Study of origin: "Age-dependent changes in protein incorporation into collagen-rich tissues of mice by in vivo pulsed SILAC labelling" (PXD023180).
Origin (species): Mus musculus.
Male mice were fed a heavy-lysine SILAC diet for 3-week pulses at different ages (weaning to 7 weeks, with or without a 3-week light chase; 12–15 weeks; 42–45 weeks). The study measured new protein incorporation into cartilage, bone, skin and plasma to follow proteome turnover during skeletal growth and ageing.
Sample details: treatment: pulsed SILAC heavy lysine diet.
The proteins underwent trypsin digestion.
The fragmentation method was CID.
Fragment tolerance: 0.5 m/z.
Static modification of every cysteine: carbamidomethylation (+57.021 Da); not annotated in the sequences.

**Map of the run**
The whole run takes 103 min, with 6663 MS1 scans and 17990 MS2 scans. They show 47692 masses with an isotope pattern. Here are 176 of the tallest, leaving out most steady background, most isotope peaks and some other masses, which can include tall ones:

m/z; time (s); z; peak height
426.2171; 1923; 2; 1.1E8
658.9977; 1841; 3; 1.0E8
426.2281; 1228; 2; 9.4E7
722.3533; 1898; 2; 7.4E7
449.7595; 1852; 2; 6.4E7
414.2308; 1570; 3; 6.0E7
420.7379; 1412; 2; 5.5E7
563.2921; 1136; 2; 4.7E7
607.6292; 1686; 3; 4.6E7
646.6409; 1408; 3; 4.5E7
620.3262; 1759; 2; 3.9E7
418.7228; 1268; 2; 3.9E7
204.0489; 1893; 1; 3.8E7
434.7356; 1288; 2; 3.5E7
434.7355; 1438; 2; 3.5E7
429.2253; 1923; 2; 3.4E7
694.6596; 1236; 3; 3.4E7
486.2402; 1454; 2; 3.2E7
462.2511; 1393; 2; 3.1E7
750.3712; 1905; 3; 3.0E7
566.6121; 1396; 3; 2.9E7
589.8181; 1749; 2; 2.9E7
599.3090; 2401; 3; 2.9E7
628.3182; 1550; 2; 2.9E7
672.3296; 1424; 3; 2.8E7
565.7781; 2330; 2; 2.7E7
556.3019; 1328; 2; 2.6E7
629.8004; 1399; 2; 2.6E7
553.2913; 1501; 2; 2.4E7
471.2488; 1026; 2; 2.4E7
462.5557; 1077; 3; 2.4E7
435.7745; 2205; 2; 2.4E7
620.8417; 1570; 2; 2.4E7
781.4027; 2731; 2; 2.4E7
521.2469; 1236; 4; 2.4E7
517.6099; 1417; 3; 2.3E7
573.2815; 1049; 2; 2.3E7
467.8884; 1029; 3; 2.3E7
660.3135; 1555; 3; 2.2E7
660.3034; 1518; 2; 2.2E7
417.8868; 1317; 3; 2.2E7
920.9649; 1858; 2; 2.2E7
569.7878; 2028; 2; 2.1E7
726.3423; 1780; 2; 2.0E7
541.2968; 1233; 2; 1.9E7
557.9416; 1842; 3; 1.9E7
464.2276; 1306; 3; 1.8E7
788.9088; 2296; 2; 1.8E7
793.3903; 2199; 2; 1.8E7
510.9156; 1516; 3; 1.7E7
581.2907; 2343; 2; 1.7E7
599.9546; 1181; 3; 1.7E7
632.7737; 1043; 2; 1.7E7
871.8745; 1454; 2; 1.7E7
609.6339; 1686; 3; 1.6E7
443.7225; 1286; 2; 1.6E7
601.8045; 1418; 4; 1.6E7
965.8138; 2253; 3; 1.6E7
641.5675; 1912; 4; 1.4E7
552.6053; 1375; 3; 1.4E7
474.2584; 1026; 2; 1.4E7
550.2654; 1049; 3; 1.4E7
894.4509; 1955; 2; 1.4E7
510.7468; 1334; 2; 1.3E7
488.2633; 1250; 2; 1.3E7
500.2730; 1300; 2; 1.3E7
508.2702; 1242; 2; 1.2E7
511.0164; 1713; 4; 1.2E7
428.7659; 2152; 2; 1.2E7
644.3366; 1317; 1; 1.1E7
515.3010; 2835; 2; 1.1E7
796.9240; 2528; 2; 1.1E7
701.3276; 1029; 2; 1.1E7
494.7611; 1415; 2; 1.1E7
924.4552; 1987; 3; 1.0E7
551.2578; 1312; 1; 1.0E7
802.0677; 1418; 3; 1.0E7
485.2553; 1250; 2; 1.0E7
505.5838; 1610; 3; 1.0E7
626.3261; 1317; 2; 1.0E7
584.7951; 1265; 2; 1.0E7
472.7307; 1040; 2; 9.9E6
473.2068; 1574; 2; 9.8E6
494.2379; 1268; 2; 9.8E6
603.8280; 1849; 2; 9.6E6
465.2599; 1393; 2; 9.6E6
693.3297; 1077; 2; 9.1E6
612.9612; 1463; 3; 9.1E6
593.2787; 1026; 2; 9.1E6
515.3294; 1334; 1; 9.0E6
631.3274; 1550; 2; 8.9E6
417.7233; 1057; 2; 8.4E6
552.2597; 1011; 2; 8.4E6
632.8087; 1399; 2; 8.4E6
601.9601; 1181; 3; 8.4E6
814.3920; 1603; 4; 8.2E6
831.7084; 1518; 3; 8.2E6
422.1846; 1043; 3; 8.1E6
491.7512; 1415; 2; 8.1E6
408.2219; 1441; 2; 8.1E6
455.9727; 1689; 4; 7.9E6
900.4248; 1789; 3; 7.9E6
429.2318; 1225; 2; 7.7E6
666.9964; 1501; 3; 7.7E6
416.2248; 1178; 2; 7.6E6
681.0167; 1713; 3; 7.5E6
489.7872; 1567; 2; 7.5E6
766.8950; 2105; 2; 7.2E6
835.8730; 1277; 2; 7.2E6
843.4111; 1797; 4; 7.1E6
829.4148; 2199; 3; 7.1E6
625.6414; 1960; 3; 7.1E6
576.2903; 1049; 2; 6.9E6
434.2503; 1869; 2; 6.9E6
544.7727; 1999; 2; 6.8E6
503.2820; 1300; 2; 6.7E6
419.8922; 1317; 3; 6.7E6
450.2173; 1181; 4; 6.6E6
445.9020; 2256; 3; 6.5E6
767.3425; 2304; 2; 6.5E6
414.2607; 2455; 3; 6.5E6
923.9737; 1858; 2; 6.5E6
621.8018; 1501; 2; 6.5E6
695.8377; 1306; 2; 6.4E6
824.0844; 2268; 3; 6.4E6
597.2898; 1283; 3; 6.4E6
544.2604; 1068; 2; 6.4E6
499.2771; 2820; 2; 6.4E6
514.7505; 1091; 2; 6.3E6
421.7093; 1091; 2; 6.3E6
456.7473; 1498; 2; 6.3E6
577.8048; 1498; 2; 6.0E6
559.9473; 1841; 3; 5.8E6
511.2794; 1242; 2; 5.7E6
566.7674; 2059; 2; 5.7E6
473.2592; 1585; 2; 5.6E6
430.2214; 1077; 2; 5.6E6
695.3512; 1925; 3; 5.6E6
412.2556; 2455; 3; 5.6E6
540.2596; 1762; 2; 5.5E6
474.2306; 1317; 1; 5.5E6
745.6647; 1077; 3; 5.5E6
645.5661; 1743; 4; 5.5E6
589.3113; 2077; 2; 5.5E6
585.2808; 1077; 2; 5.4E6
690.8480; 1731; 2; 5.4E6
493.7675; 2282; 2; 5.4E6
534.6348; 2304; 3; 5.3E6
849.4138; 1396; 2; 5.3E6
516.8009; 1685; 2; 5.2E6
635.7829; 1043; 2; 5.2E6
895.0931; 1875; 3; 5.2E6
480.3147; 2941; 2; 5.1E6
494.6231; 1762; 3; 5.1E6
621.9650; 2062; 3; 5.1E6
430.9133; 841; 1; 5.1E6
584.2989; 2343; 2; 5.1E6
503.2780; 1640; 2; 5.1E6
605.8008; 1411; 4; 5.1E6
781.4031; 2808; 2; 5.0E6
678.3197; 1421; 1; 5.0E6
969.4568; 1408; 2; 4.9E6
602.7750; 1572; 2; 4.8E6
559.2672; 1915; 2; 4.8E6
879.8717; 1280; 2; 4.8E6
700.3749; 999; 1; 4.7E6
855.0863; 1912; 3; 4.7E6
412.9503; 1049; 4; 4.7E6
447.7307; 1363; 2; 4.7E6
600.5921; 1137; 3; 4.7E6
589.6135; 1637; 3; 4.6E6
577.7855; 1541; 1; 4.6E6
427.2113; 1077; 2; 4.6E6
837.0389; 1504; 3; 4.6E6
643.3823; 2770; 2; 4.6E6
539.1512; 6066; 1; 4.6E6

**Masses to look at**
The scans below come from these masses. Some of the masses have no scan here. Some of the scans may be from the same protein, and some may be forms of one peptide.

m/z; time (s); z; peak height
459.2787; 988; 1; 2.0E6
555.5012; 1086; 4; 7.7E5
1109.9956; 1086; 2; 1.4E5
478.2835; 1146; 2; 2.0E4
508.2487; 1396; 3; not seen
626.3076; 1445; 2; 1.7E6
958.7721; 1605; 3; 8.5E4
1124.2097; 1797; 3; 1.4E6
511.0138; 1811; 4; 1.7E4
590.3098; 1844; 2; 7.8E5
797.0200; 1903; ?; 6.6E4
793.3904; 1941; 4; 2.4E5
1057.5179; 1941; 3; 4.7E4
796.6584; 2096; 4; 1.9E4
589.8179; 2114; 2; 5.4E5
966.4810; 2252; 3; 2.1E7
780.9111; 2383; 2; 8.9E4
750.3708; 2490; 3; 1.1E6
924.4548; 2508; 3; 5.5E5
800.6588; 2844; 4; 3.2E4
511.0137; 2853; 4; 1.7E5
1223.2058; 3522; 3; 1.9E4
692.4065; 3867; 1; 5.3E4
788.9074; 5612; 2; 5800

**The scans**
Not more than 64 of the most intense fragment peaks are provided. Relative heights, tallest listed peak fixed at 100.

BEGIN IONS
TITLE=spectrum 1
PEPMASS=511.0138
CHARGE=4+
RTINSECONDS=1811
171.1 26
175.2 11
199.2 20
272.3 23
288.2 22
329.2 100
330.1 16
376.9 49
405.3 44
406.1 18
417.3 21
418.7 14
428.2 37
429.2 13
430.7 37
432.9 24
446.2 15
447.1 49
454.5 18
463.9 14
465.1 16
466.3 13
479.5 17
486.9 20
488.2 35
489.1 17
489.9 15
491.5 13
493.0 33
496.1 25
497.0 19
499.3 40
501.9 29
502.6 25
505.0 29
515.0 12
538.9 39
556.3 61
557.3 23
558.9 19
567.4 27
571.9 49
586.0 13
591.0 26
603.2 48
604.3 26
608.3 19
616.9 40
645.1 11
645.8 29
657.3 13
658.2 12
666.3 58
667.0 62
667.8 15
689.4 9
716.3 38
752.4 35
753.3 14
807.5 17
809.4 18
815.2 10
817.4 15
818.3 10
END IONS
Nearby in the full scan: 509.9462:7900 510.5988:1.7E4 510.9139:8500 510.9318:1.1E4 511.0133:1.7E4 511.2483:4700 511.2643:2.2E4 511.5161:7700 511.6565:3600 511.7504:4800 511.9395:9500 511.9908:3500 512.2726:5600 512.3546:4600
First choice: HGNRGEP[Oxidation]GPAGSVGPVGAVGPR
Conf.: leaning, 70%
Could also be: n/a
Fragment assignments:
175.2  y1
272.3  y2
329.2  y3
376.9  y8^2
405.3  y9^2
428.2  y4
429.2  y4 isotope
430.7  b14^3
499.3  y5
538.9  b18^3
556.3  y6
557.3  y6 isotope
567.4  b12^2
571.9  b19^3
616.9  b13^2
645.8  b14^2
752.4  y8
753.3  y8 isotope
807.5  b18^2
809.4  y9

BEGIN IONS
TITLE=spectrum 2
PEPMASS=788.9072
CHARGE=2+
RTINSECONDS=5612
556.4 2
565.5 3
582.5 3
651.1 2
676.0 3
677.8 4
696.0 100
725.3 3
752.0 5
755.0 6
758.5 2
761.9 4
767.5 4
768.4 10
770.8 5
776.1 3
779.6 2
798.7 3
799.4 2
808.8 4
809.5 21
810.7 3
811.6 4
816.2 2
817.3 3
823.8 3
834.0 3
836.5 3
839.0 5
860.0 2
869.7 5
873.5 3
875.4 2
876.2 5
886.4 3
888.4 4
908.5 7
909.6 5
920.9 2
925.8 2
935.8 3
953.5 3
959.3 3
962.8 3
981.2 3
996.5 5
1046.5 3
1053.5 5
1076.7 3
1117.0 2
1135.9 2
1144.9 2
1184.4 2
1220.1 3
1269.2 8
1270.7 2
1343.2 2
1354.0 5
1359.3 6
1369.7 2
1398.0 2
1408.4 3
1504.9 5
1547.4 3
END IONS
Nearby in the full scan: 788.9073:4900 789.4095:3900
First choice: GEP[Oxidation]GPAGSVGPVGAVGPR
Conf.: doubtful, 35%
Could also be: n/a
Fragment assignments:
556.4  y6
582.5  b7
696.0  y16^2
768.4  b9
809.5  y9
810.7  y9 isotope
908.5  y10
909.6  y10 isotope

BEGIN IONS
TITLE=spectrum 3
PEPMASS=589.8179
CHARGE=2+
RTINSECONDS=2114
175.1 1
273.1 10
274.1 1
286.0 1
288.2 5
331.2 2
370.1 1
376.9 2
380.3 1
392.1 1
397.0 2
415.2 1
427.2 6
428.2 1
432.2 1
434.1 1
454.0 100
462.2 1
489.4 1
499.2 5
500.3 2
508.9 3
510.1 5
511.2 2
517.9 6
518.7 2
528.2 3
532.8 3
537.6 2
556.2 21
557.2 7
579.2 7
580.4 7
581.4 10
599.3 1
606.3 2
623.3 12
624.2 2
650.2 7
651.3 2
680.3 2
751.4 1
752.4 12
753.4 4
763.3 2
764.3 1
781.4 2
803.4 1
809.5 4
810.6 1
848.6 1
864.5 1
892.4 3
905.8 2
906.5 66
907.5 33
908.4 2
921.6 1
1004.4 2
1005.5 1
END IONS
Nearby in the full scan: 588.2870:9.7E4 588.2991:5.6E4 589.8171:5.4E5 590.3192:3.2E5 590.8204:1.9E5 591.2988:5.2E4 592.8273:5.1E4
First choice: SGQPGPVGPAGVR
Conf.: confident, 99%
Could also be: n/a
Fragment assignments:
273.1  b3
331.2  y3
427.2  b5
428.2  b5 isotope
454.0  y10^2
499.2  y5
500.3  y5 isotope
517.9  y11^2
556.2  y6
557.2  y6 isotope
623.3  b7
624.2  b7 isotope
680.3  b8
752.4  y8
753.4  y8 isotope
809.5  y9
810.6  y9 isotope
906.5  y10
907.5  y10 isotope

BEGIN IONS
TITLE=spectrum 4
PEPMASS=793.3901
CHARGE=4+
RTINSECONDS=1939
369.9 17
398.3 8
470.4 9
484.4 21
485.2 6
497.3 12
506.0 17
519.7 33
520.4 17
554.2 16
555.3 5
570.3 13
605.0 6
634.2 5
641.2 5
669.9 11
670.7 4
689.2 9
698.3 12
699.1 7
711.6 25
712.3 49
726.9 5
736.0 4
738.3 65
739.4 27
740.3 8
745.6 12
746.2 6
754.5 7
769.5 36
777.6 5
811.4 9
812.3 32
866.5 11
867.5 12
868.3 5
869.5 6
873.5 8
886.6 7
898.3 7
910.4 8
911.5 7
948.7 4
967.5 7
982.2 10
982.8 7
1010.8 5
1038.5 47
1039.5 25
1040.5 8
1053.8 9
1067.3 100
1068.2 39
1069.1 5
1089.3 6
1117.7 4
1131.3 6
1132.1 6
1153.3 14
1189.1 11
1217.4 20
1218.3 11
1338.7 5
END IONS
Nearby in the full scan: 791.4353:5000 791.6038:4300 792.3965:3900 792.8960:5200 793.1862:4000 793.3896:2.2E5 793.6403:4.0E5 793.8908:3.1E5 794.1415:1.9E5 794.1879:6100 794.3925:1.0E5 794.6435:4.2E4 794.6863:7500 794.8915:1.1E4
First choice: DGARGIP[Oxidation]GAVGAP[Oxidation]GPAGASGDRGEAGAAGPSGPAGPR
Conf.: leaning, 70%
Could also be: n/a
Fragment assignments:
369.9  y8^2
398.3  y9^2
484.4  b11^2
497.3  y5
519.7  b12^2
554.2  y6
555.3  y6 isotope
570.3  b6
605.0  b14^2
711.6  y25^3
738.3  y8
739.4  y8 isotope
745.6  b26^3
769.5  b27^3
811.4  b9
866.5  y10
869.5  y20^2
910.4  b10
967.5  b11
982.2  y23^2
1010.8  y24^2
1038.5  b12
1039.5  b12 isotope
1053.8  b24^2
1067.3  y25^2
1117.7  b26^2
1131.3  y27^2
1153.3  b27^2
1217.4  b29^2

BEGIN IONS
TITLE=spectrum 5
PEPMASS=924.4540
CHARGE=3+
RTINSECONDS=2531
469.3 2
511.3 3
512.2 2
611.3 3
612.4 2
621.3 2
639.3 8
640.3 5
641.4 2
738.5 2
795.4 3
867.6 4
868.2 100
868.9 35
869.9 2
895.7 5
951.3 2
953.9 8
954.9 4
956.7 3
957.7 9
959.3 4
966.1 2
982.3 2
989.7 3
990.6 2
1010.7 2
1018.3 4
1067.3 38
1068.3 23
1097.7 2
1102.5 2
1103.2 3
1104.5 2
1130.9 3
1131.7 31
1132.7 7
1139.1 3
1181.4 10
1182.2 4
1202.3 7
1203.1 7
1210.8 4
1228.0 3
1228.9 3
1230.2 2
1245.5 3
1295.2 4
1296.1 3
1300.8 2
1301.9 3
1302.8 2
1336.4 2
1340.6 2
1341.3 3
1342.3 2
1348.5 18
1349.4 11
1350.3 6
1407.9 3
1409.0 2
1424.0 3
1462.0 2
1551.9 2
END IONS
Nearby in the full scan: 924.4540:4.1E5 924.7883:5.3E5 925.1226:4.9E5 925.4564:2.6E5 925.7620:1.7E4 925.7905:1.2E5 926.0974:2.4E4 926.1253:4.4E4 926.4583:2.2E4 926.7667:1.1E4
First choice: not identified

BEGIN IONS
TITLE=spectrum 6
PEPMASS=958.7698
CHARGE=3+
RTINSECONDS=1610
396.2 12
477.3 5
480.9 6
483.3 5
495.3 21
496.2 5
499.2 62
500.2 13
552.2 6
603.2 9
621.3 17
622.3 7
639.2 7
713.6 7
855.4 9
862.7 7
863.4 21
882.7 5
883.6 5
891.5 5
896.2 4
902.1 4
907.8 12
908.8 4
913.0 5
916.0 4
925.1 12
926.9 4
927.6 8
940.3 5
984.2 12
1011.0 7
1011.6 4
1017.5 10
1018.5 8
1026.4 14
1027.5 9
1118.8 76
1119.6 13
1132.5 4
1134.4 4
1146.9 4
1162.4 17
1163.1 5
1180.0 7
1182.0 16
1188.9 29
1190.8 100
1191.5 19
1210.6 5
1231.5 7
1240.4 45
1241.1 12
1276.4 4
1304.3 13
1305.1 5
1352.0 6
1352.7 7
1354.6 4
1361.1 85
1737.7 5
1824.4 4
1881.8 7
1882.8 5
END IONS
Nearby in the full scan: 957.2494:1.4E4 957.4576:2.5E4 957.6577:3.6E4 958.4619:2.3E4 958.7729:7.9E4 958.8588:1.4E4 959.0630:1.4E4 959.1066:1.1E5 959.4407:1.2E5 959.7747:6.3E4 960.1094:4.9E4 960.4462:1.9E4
First choice: GPP[Oxidation]GAVGSP[Oxidation]GVNGAP[Oxidation]GEAGRDGNPGSDGPP[Oxidation]GR
Conf.: doubtful, 25%
Could also be: GPP[Oxidation]GAVGSP[Oxidation]GVNGAP[Oxidation]GEAGRDGNP[Oxidation]GSDGPPGR [doubtful, 5%]; GP[Oxidation]PGAVGSP[Oxidation]GVNGAP[Oxidation]GEAGRDGNPGSDGPP[Oxidation]GR [doubtful, 5%]
Fragment assignments (first sequence):
396.2  b5
477.3  b6-H2O
495.3  b6
496.2  b6 isotope
499.2  y5
500.2  y5 isotope
552.2  b7
621.3  b8-H2O
622.3  b8-H2O isotope
639.2  b8
855.4  y9
907.8  y30^3
916.0  b21-H2O^2
925.1  b21^2
926.9  y20^2
984.2  y21^2
1026.4  y11
1027.5  y11 isotope
1118.8  y24^2
1132.5  b14-H2O
1162.4  y25^2
1188.9  b27^2
1190.8  y26^2
1240.4  y27^2
1304.3  y29^2
1354.6  y14

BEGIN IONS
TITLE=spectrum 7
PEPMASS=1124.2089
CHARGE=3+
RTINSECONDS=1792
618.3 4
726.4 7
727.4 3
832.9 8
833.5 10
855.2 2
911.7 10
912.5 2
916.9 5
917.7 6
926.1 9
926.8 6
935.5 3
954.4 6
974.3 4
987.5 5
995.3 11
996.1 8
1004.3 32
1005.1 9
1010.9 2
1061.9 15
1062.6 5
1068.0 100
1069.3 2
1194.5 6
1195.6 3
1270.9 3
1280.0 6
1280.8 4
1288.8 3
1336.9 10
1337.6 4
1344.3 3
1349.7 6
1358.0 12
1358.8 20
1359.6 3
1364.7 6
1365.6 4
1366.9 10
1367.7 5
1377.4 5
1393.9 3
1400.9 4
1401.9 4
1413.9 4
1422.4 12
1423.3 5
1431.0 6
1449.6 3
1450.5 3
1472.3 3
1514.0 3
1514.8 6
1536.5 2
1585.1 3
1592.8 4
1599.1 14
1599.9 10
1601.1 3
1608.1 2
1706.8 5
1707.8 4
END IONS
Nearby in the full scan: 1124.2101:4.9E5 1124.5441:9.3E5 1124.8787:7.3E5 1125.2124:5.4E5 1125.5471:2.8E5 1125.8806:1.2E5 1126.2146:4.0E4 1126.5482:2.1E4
First choice: not identified

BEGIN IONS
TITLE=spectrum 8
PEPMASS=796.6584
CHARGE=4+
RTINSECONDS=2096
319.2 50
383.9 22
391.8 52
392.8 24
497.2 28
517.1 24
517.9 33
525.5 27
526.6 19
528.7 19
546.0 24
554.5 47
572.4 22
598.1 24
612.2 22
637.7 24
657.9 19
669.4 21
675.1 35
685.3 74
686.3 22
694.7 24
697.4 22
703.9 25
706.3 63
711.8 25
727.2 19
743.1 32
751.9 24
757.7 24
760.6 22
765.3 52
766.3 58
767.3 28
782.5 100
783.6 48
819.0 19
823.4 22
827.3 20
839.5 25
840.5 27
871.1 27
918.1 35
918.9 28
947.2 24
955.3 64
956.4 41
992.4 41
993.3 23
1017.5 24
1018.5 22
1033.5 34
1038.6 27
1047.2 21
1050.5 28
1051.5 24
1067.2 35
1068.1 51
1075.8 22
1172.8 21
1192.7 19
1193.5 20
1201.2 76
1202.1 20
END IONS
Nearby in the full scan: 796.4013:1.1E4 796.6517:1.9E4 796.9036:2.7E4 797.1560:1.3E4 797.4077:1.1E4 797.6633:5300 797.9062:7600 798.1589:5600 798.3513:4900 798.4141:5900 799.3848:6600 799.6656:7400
First choice: GTKGPKGENGIVGPTGSVGAAGPSGPNGPP[Oxidation]GPVGSR
Conf.: doubtful, 35%
Could also be: n/a
Fragment assignments:
319.2  y3
391.8  y8^2
554.5  y12^2
572.4  y6
675.1  y15^2
685.3  y7
686.3  y7 isotope
697.4  b15^2
782.5  y8
783.6  y8 isotope
819.0  b18^2
839.5  y9
947.2  b22^2
1050.5  y11
1192.7  b28-H2O^2

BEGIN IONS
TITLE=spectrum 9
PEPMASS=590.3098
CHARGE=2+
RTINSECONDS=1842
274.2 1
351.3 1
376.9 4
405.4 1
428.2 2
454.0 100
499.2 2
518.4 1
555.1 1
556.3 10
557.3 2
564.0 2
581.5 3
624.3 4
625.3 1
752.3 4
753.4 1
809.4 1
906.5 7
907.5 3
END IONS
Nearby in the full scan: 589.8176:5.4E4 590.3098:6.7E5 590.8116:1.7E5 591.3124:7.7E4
Compared with scan 3, the neutral mass is about 0.98 Da heavier. The peaks in common include scan 3's y5, y6, y8 and y10^2.
First choice: SGQ[Deamidated]PGPVGPAGVR
Conf.: confident, 98%
Could also be: n/a
Fragment assignments:
376.9  y8^2
428.2  b5
454.0  y10^2
499.2  y5
556.3  y6
557.3  y6 isotope
581.5  precursor-H2O^2
624.3  b7
625.3  b7 isotope
752.3  y8
753.4  y8 isotope

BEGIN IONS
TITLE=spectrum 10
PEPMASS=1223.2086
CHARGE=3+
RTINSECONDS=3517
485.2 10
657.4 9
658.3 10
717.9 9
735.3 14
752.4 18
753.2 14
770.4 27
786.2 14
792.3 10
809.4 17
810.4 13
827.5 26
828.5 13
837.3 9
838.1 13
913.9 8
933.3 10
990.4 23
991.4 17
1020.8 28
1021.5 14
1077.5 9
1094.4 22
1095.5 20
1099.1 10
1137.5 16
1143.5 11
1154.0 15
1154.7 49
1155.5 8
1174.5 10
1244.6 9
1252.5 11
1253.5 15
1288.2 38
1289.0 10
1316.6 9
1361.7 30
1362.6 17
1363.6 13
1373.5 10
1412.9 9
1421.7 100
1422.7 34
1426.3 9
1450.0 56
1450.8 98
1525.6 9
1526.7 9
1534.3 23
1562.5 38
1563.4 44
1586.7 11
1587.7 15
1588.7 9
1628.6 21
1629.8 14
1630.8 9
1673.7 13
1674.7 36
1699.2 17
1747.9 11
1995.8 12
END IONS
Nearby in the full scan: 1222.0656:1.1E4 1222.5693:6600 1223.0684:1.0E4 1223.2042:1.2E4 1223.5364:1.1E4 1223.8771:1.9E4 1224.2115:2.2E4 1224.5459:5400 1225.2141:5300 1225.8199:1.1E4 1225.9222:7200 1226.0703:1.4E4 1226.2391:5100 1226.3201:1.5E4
First choice: GSQGSQGPAGPP[Oxidation]GPP[Oxidation]GPP[Oxidation]GPP[Oxidation]GVSGGGYDFGFEGDFYR
Conf.: doubtful, 30%
Could also be: n/a
Fragment assignments:
485.2  y3
657.4  y5
752.4  b9-H2O
770.4  b9
786.2  y6
809.4  b10-H2O
827.5  b10
828.5  b10 isotope
837.3  y15^2
933.3  y7
990.4  y8
991.4  y8 isotope
1020.8  y19^2
1077.5  b13-NH3
1094.4  b13
1137.5  y9
1154.0  y22^2
1174.5  b14-NH3
1252.5  y10
1361.7  b16
1362.6  b16 isotope
1450.0  y29^2
1562.5  y32^2
1586.7  y14
1628.6  b19
1629.8  b19 isotope
1673.7  y15

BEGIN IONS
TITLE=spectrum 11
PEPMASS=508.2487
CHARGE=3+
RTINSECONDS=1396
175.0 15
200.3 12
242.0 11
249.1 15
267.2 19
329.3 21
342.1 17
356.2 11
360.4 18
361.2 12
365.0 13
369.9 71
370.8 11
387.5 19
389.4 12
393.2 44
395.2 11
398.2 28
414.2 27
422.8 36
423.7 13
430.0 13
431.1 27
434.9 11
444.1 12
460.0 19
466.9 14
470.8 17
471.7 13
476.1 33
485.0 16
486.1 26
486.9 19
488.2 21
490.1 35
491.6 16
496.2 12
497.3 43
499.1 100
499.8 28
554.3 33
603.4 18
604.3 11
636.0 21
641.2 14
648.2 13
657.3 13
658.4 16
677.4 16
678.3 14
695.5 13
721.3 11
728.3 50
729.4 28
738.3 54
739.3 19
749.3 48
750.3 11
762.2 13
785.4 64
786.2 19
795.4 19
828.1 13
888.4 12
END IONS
First choice: DRGEAGAAGPSGPAGPR
Conf.: confident, 99%
Could also be: n/a
Fragment assignments:
175.0  y1
329.3  b7^2 or y3
365.0  b8^2
369.9  y8^2
393.2  b9^2
398.2  y9^2
497.3  y5
554.3  y6
657.3  b7
728.3  b8
729.4  b8 isotope
738.3  y8
739.3  y8 isotope
785.4  b9
786.2  b9 isotope
795.4  y9

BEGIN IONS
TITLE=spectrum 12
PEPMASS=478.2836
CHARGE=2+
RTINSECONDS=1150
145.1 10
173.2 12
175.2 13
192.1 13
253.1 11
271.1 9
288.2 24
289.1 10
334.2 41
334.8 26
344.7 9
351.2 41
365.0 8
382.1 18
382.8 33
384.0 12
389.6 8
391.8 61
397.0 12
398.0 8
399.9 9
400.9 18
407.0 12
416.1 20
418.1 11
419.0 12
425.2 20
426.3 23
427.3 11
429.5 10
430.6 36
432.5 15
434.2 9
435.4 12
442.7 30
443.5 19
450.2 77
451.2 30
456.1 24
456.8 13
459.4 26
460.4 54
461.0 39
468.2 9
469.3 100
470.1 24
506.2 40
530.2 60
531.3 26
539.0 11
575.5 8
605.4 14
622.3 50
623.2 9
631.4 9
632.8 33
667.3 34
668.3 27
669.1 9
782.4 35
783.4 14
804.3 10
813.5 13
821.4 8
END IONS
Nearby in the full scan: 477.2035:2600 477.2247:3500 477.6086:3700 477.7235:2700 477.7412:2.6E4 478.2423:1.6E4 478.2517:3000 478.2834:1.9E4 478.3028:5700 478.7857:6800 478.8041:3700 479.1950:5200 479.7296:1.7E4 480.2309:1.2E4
First choice: AAGK[Label:13C(6)]GDVPTK[Label:13C(6)]
Conf.: fairly confident, 95%
Could also be: n/a
Fragment assignments:
334.2  b4
351.2  y3
442.7  y9^2
450.2  y4
451.2  y4 isotope
469.3  precursor-H2O^2
506.2  b6
622.3  y6
623.2  y6 isotope
813.5  y8

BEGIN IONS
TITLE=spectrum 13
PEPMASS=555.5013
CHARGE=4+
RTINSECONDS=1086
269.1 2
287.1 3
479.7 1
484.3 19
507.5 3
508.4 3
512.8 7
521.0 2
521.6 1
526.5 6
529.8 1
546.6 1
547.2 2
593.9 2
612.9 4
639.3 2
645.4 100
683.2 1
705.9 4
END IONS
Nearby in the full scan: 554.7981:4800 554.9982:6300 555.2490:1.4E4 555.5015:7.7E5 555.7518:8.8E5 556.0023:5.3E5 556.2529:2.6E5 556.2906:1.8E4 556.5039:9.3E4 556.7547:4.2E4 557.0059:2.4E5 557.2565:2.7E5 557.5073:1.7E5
First choice: DGNP[Oxidation]GSDGPPGRDGQP[Oxidation]GHKGER
Conf.: doubtful, 10%
Could also be: DGNP[Oxidation]GSDGPP[Oxidation]GRDGQPGHKGER [doubtful, 10%]; DGNPGSDGPP[Oxidation]GRDGQP[Oxidation]GHKGER [doubtful, 10%]
Fragment assignments (first sequence):
484.3  b11^2
645.4  y19^3

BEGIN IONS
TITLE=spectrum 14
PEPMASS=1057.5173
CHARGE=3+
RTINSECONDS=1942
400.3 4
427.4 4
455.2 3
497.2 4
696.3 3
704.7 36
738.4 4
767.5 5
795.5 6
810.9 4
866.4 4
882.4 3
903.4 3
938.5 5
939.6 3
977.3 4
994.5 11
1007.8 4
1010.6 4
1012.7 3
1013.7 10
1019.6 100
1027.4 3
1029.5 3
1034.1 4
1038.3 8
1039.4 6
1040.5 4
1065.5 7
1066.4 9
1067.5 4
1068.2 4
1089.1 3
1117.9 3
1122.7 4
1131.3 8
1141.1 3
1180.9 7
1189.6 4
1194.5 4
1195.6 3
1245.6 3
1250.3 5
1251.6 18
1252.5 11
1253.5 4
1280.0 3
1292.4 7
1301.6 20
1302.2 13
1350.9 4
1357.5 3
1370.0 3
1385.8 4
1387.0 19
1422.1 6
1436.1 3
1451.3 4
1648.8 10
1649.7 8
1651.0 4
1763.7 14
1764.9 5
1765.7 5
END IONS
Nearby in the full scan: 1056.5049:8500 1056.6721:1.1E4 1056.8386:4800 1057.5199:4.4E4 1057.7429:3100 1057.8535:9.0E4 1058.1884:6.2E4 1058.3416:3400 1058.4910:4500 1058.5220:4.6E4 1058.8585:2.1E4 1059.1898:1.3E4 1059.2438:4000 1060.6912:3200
Compared with scan 11, the neutral mass is about 1647.81 Da heavier. Shared peaks include scan 11's y5, y8 and y9.
First choice: DGARGIP[Oxidation]GAVGAP[Oxidation]GPAGASGDRGEAGAAGPSGPAGPR
Conf.: tentative, 60%
Could also be: n/a
Fragment assignments:
497.2  y5
704.7  y16^2
738.4  y8
795.5  y9
866.4  y10
882.4  b21^2
994.5  y12
1013.7  y36-NH3^3 or y36-H2O^3
1019.6  y36^3
1065.5  y13
1089.1  b25^2
1131.3  y27^2
1194.5  y14
1195.6  y14 isotope
1251.6  y15
1252.5  y15 isotope
1301.6  y31^2
1648.8  b20
1763.7  b21
1764.9  b21 isotope

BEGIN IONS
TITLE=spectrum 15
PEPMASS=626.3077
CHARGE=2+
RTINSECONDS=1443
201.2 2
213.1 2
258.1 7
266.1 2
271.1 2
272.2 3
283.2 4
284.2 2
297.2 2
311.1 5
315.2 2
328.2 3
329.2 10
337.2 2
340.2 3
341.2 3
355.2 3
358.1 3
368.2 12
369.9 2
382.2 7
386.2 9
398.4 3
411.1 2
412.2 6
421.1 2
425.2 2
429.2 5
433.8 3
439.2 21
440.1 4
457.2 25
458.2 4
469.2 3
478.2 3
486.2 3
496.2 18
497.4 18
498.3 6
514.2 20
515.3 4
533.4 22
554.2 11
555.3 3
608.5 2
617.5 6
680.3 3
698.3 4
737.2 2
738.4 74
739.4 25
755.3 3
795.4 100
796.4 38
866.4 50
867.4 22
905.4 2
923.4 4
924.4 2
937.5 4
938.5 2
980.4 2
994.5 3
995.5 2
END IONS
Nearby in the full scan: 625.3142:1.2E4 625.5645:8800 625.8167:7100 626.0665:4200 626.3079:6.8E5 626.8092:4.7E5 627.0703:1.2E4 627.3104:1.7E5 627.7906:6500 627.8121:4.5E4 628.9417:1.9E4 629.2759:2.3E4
Compared with scan 11, this peptide measures about 271.12 Da lighter. Recurring here: scan 11's y5, y6, y8 and y9. Moved by the same mass: scan 11's b7 to 386.2 (b5 here), b8 to 457.2 (b6 here), b9 to 514.2 (b7 here).
First choice: GEAGAAGPSGPAGPR
Conf.: confident, 99%
Could also be: n/a
Fragment assignments:
258.1  b3
272.2  y2
297.2  b4-H2O
311.1  y3-H2O
315.2  b4
329.2  y3
358.1  a5
368.2  b5-H2O
382.2  y4-H2O
386.2  b5
429.2  a6
433.8  y10^2
439.2  b6-H2O
457.2  b6
458.2  b6 isotope
469.2  y11^2
486.2  a7
496.2  b7-H2O
497.4  y5
498.3  y5 isotope
514.2  b7
515.3  b7 isotope
533.4  y13^2
554.2  y6
555.3  y6 isotope
680.3  b9-H2O
698.3  b9
738.4  y8
739.4  y8 isotope
755.3  b10
795.4  y9
796.4  y9 isotope
866.4  y10
867.4  y10 isotope
905.4  b12-H2O
923.4  b12
924.4  b12 isotope
937.5  y11
938.5  y11 isotope
980.4  b13
994.5  y12
995.5  y12 isotope

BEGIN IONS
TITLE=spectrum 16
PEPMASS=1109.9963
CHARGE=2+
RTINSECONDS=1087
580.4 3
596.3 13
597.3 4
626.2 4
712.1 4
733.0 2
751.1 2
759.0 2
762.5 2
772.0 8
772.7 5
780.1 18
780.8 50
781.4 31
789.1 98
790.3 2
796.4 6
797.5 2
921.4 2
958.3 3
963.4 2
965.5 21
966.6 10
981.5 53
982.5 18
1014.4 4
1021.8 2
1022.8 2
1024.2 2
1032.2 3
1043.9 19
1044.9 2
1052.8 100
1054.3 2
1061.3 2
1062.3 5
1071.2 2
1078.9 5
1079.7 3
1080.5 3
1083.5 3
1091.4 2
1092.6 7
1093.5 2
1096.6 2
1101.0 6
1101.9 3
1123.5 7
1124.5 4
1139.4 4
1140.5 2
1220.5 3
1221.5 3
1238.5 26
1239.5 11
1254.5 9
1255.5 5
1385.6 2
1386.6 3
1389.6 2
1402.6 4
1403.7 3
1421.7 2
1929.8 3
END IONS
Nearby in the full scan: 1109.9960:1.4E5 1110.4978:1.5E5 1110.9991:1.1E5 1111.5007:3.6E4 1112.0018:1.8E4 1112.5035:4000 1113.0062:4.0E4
First choice: DGNP[Oxidation]GSDGPPGRDGQP[Oxidation]GHKGER
Conf.: doubtful, 20%
Could also be: DGNPGSDGPP[Oxidation]GRDGQP[Oxidation]GHKGER [doubtful, 15%]
Fragment assignments (first sequence):
626.2  y5
772.0  y15-H2O^2
780.8  y15^2
963.4  y9-H2O
981.5  y9
982.5  y9 isotope
1043.9  y21-H2O^2 or y21-NH3^2
1052.8  y21^2
1096.6  y10
1101.0  precursor-H2O^2
1123.5  b12
1124.5  b12 isotope
1220.5  b13-H2O
1221.5  b13-NH3
1238.5  b13
1239.5  b13 isotope

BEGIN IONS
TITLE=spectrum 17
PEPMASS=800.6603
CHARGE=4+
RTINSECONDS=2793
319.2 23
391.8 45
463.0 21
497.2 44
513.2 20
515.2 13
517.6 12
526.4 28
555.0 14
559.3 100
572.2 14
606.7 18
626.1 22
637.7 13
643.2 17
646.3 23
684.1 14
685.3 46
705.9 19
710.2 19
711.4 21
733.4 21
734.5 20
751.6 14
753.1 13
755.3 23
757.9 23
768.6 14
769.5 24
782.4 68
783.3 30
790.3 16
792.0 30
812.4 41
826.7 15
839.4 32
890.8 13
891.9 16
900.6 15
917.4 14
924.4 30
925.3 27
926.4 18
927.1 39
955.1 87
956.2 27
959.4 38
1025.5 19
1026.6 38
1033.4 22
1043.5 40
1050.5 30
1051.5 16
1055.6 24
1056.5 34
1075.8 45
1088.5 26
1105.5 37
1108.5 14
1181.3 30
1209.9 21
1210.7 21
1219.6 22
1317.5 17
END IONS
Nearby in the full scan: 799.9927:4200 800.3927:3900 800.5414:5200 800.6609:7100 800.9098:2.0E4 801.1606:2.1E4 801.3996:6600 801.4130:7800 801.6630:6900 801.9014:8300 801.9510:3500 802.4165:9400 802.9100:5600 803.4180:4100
First choice: GTKGP[Oxidation]KGENGIVGPTGSVGAAGPSGPNGPP[Oxidation]GPVGSR
Conf.: doubtful, 30%
Could also be: n/a
Fragment assignments:
319.2  y3
391.8  y8^2
515.2  y5
572.2  y6
685.3  y7
782.4  y8
783.3  y8 isotope
839.4  y9
890.8  b20^2
917.4  b21-H2O^2
924.4  b10-H2O
955.1  b22^2
1033.4  y11-NH3
1050.5  y11
1051.5  y11 isotope
1055.6  b11
1075.8  b25^2
1181.3  b27^2
1209.9  b28^2

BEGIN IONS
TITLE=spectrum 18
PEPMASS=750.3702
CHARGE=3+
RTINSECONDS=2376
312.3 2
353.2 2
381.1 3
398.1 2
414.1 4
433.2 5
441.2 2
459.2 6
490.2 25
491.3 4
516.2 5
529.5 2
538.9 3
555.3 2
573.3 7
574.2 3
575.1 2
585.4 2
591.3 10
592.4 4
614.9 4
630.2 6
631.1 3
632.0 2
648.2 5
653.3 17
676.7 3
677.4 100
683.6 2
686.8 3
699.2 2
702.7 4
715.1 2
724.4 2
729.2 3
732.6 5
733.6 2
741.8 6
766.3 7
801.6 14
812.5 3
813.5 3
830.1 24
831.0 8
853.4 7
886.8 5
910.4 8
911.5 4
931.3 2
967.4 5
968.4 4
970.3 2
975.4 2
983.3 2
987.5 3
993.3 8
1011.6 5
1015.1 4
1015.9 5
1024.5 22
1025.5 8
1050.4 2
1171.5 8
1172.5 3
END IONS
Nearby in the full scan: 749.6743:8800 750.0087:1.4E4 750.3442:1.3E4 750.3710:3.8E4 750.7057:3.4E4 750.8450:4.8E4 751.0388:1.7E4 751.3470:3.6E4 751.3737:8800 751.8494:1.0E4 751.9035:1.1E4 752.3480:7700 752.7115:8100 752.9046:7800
First choice: GYP[Oxidation]GSIGPTGAAGAPGPHGSVGP[Oxidation]AGK
Conf.: doubtful, 20%
Could also be: GYP[Oxidation]GSIGPTGAAGAP[Oxidation]GPHGSVGPAGK [doubtful, 15%]
Fragment assignments (first sequence):
490.2  y11^2
573.3  b6-H2O
591.3  b6
592.4  b6 isotope
648.2  b7
677.4  y24^3
801.6  y19^2
830.1  y20^2

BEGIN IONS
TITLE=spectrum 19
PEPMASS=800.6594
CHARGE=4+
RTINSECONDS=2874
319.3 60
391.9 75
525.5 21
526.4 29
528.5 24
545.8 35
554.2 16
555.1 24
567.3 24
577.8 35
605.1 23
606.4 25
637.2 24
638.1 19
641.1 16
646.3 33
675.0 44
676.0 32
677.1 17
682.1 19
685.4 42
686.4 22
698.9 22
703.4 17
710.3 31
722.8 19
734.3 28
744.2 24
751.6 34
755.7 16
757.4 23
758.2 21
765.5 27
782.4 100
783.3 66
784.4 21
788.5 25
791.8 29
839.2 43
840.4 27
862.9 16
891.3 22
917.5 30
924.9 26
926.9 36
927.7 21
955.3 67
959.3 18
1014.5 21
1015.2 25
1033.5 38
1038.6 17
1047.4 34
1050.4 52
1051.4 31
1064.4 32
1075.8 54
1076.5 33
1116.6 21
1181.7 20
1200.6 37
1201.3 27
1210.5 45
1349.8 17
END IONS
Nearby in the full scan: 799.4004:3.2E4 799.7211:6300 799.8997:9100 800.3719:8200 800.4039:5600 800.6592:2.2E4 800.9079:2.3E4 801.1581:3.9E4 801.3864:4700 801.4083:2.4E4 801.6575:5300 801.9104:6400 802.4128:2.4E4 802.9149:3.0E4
First choice: GTKGP[Oxidation]KGENGIVGPTGSVGAAGPSGPNGPP[Oxidation]GPVGSR
Conf.: doubtful, 35%
Could also be: n/a
Fragment assignments:
319.3  y3
391.9  y8^2
528.5  b11^2
554.2  y6-H2O or y12^2
567.3  b6-H2O
577.8  b12^2
606.4  b13^2
646.3  y14^2
675.0  y15^2
685.4  y7
686.4  y7 isotope
765.5  y18-H2O^2 or y8-NH3
782.4  y8
839.2  y9 or b29^3
891.3  b20^2
917.5  b21-H2O^2
926.9  b21^2
955.3  b22^2
1014.5  y24-H2O^2 or y34^3
1047.4  b24^2
1050.4  y11
1051.4  y11 isotope
1075.8  b25^2

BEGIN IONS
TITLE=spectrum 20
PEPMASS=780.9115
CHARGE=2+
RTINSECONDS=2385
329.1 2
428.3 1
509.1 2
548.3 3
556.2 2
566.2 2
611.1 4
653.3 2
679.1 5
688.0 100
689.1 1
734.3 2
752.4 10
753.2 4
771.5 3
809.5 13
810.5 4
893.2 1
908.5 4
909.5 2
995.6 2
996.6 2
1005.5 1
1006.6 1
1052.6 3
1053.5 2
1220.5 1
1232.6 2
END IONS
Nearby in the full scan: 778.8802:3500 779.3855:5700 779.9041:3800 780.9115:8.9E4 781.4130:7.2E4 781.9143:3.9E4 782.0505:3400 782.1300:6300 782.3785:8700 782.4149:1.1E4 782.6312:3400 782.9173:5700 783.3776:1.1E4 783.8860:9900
First choice: GEPGPAGSVGPVGAVGPR
Conf.: confident, 99%
Could also be: n/a
Fragment assignments:
329.1  y3
428.3  y4
548.3  b7-H2O
556.2  y6
566.2  b7
611.1  y14^2
653.3  b8
679.1  y16-H2O^2
688.0  y16^2
752.4  y8 or b9
809.5  y9
810.5  y9 isotope
908.5  y10
909.5  y10 isotope
995.6  y11
996.6  y11 isotope
1005.5  b12
1052.6  y12
1053.5  y12 isotope
1232.6  b15

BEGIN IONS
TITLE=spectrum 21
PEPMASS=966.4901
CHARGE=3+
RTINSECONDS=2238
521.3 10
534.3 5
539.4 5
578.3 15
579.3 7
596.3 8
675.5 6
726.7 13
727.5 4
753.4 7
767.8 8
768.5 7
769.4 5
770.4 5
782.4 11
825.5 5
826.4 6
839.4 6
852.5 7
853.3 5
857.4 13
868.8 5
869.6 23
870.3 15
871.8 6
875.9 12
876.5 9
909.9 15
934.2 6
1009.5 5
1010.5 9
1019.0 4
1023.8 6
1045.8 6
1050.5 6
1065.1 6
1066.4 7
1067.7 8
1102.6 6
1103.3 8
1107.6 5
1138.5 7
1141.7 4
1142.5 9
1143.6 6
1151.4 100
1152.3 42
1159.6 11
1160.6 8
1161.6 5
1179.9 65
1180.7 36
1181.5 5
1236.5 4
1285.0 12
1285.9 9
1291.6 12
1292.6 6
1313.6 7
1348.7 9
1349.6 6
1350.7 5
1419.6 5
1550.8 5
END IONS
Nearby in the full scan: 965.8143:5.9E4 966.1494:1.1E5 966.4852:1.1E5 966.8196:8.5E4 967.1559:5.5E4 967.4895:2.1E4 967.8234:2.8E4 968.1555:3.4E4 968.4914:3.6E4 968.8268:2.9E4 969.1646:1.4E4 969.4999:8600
First choice: GPKGENGIVGPTGSVGAAGPSGPNGPP[Oxidation]GPVGSR
Conf.: doubtful, 30%
Could also be: n/a
Fragment assignments:
753.4  b8
782.4  y8
839.4  y9
1023.8  y24^2
1050.5  y11
1291.6  y14
1292.6  y14 isotope
1348.7  y15
1349.6  y15 isotope
1419.6  y16

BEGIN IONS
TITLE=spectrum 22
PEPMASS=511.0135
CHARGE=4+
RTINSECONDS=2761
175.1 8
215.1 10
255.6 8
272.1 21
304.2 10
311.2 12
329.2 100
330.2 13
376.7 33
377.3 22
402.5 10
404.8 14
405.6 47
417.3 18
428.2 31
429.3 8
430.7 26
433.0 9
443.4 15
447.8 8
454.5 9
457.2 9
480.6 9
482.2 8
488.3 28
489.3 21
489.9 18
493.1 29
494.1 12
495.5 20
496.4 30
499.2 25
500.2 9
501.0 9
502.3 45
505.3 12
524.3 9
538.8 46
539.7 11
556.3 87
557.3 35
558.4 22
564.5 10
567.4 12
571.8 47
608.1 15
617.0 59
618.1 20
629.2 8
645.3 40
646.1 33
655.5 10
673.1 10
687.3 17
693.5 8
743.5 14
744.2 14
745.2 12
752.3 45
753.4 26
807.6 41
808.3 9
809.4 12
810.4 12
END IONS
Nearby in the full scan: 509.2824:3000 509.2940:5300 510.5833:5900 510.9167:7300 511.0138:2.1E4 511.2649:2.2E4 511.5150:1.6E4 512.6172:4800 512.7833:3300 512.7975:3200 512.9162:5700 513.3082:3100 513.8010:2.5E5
Against scan 20, this peptide measures about 480.22 Da heavier. Shared peaks include that scan's y3, y4, y6 and y9.
First choice: HGNRGEP[Oxidation]GPAGSVGPVGAVGPR
Conf.: leaning, 70%
Could also be: n/a
Fragment assignments:
175.1  y1
272.1  y2
311.2  y3-H2O
329.2  y3
376.7  y8^2
428.2  y4
429.3  y4 isotope
499.2  y5
500.2  y5 isotope
538.8  b18^3
556.3  y6
557.3  y6 isotope
567.4  b12^2
571.8  b19^3
617.0  b13^2
645.3  b14^2
655.5  y7
743.5  b16^2
752.3  y8
753.4  y8 isotope
807.6  b18^2
809.4  y9

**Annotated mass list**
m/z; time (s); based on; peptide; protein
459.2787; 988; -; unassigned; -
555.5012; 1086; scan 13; DGNP[Oxidation]GSDGPPGRDGQP[Oxidation]GHKGER (only a guess); Col1a2, if the peptide is right
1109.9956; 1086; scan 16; DGNP[Oxidation]GSDGPPGRDGQP[Oxidation]GHKGER (only a guess); Col1a2, if the peptide is right
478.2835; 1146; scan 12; AAGK[Label:13C(6)]GDVPTK[Label:13C(6)]; Rpl7a
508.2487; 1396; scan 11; DRGEAGAAGPSGPAGPR; Col1a2
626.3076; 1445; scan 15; GEAGAAGPSGPAGPR; Col1a2
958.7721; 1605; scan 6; GPP[Oxidation]GAVGSP[Oxidation]GVNGAP[Oxidation]GEAGRDGNPGSDGPP[Oxidation]GR (only a guess); Col1a2, if the peptide is right
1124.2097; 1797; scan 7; unassigned; -
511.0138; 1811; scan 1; HGNRGEP[Oxidation]GPAGSVGPVGAVGPR (uncertain); Col1a2, if the peptide is right
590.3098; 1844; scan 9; SGQ[Deamidated]PGPVGPAGVR; Col1a2
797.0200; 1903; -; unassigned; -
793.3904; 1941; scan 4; DGARGIP[Oxidation]GAVGAP[Oxidation]GPAGASGDRGEAGAAGPSGPAGPR (uncertain); Col1a2, if the peptide is right
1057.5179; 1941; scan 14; DGARGIP[Oxidation]GAVGAP[Oxidation]GPAGASGDRGEAGAAGPSGPAGPR (uncertain); Col1a2, if the peptide is right
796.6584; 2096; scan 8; GTKGPKGENGIVGPTGSVGAAGPSGPNGPP[Oxidation]GPVGSR (only a guess); Col1a2, if the peptide is right
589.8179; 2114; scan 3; SGQPGPVGPAGVR; Col1a2
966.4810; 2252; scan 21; GPKGENGIVGPTGSVGAAGPSGPNGPP[Oxidation]GPVGSR (only a guess); Col1a2, if the peptide is right
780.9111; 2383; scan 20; GEPGPAGSVGPVGAVGPR; Col1a2
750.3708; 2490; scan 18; GYP[Oxidation]GSIGPTGAAGAPGPHGSVGP[Oxidation]AGK (only a guess); Col1a2, if the peptide is right
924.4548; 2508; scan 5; unassigned; -
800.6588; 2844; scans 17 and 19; GTKGP[Oxidation]KGENGIVGPTGSVGAAGPSGPNGPP[Oxidation]GPVGSR (only a guess); Col1a2, if the peptide is right
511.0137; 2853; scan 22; HGNRGEP[Oxidation]GPAGSVGPVGAVGPR (uncertain); Col1a2, if the peptide is right
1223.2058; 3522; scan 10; GSQGSQGPAGPP[Oxidation]GPP[Oxidation]GPP[Oxidation]GPP[Oxidation]GVSGGGYDFGFEGDFYR (only a guess); Col1a2, if the peptide is right
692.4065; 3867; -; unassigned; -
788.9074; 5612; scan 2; GEP[Oxidation]GPAGSVGPVGAVGPR (only a guess); Col1a2, if the peptide is right

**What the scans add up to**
- Scans 3, 9, 11, 15 and 20: 4 peptides of Collagen alpha-2(I) chain (Col1a2, Q01149). These scans cover residues 698-714, 985-1002 and 1074-1086 of its 1372 residues. Scans 1, 2, 4, 6, 8, 10, 13, 14, 16, 17, 18, 19, 21 and 22 may belong here too.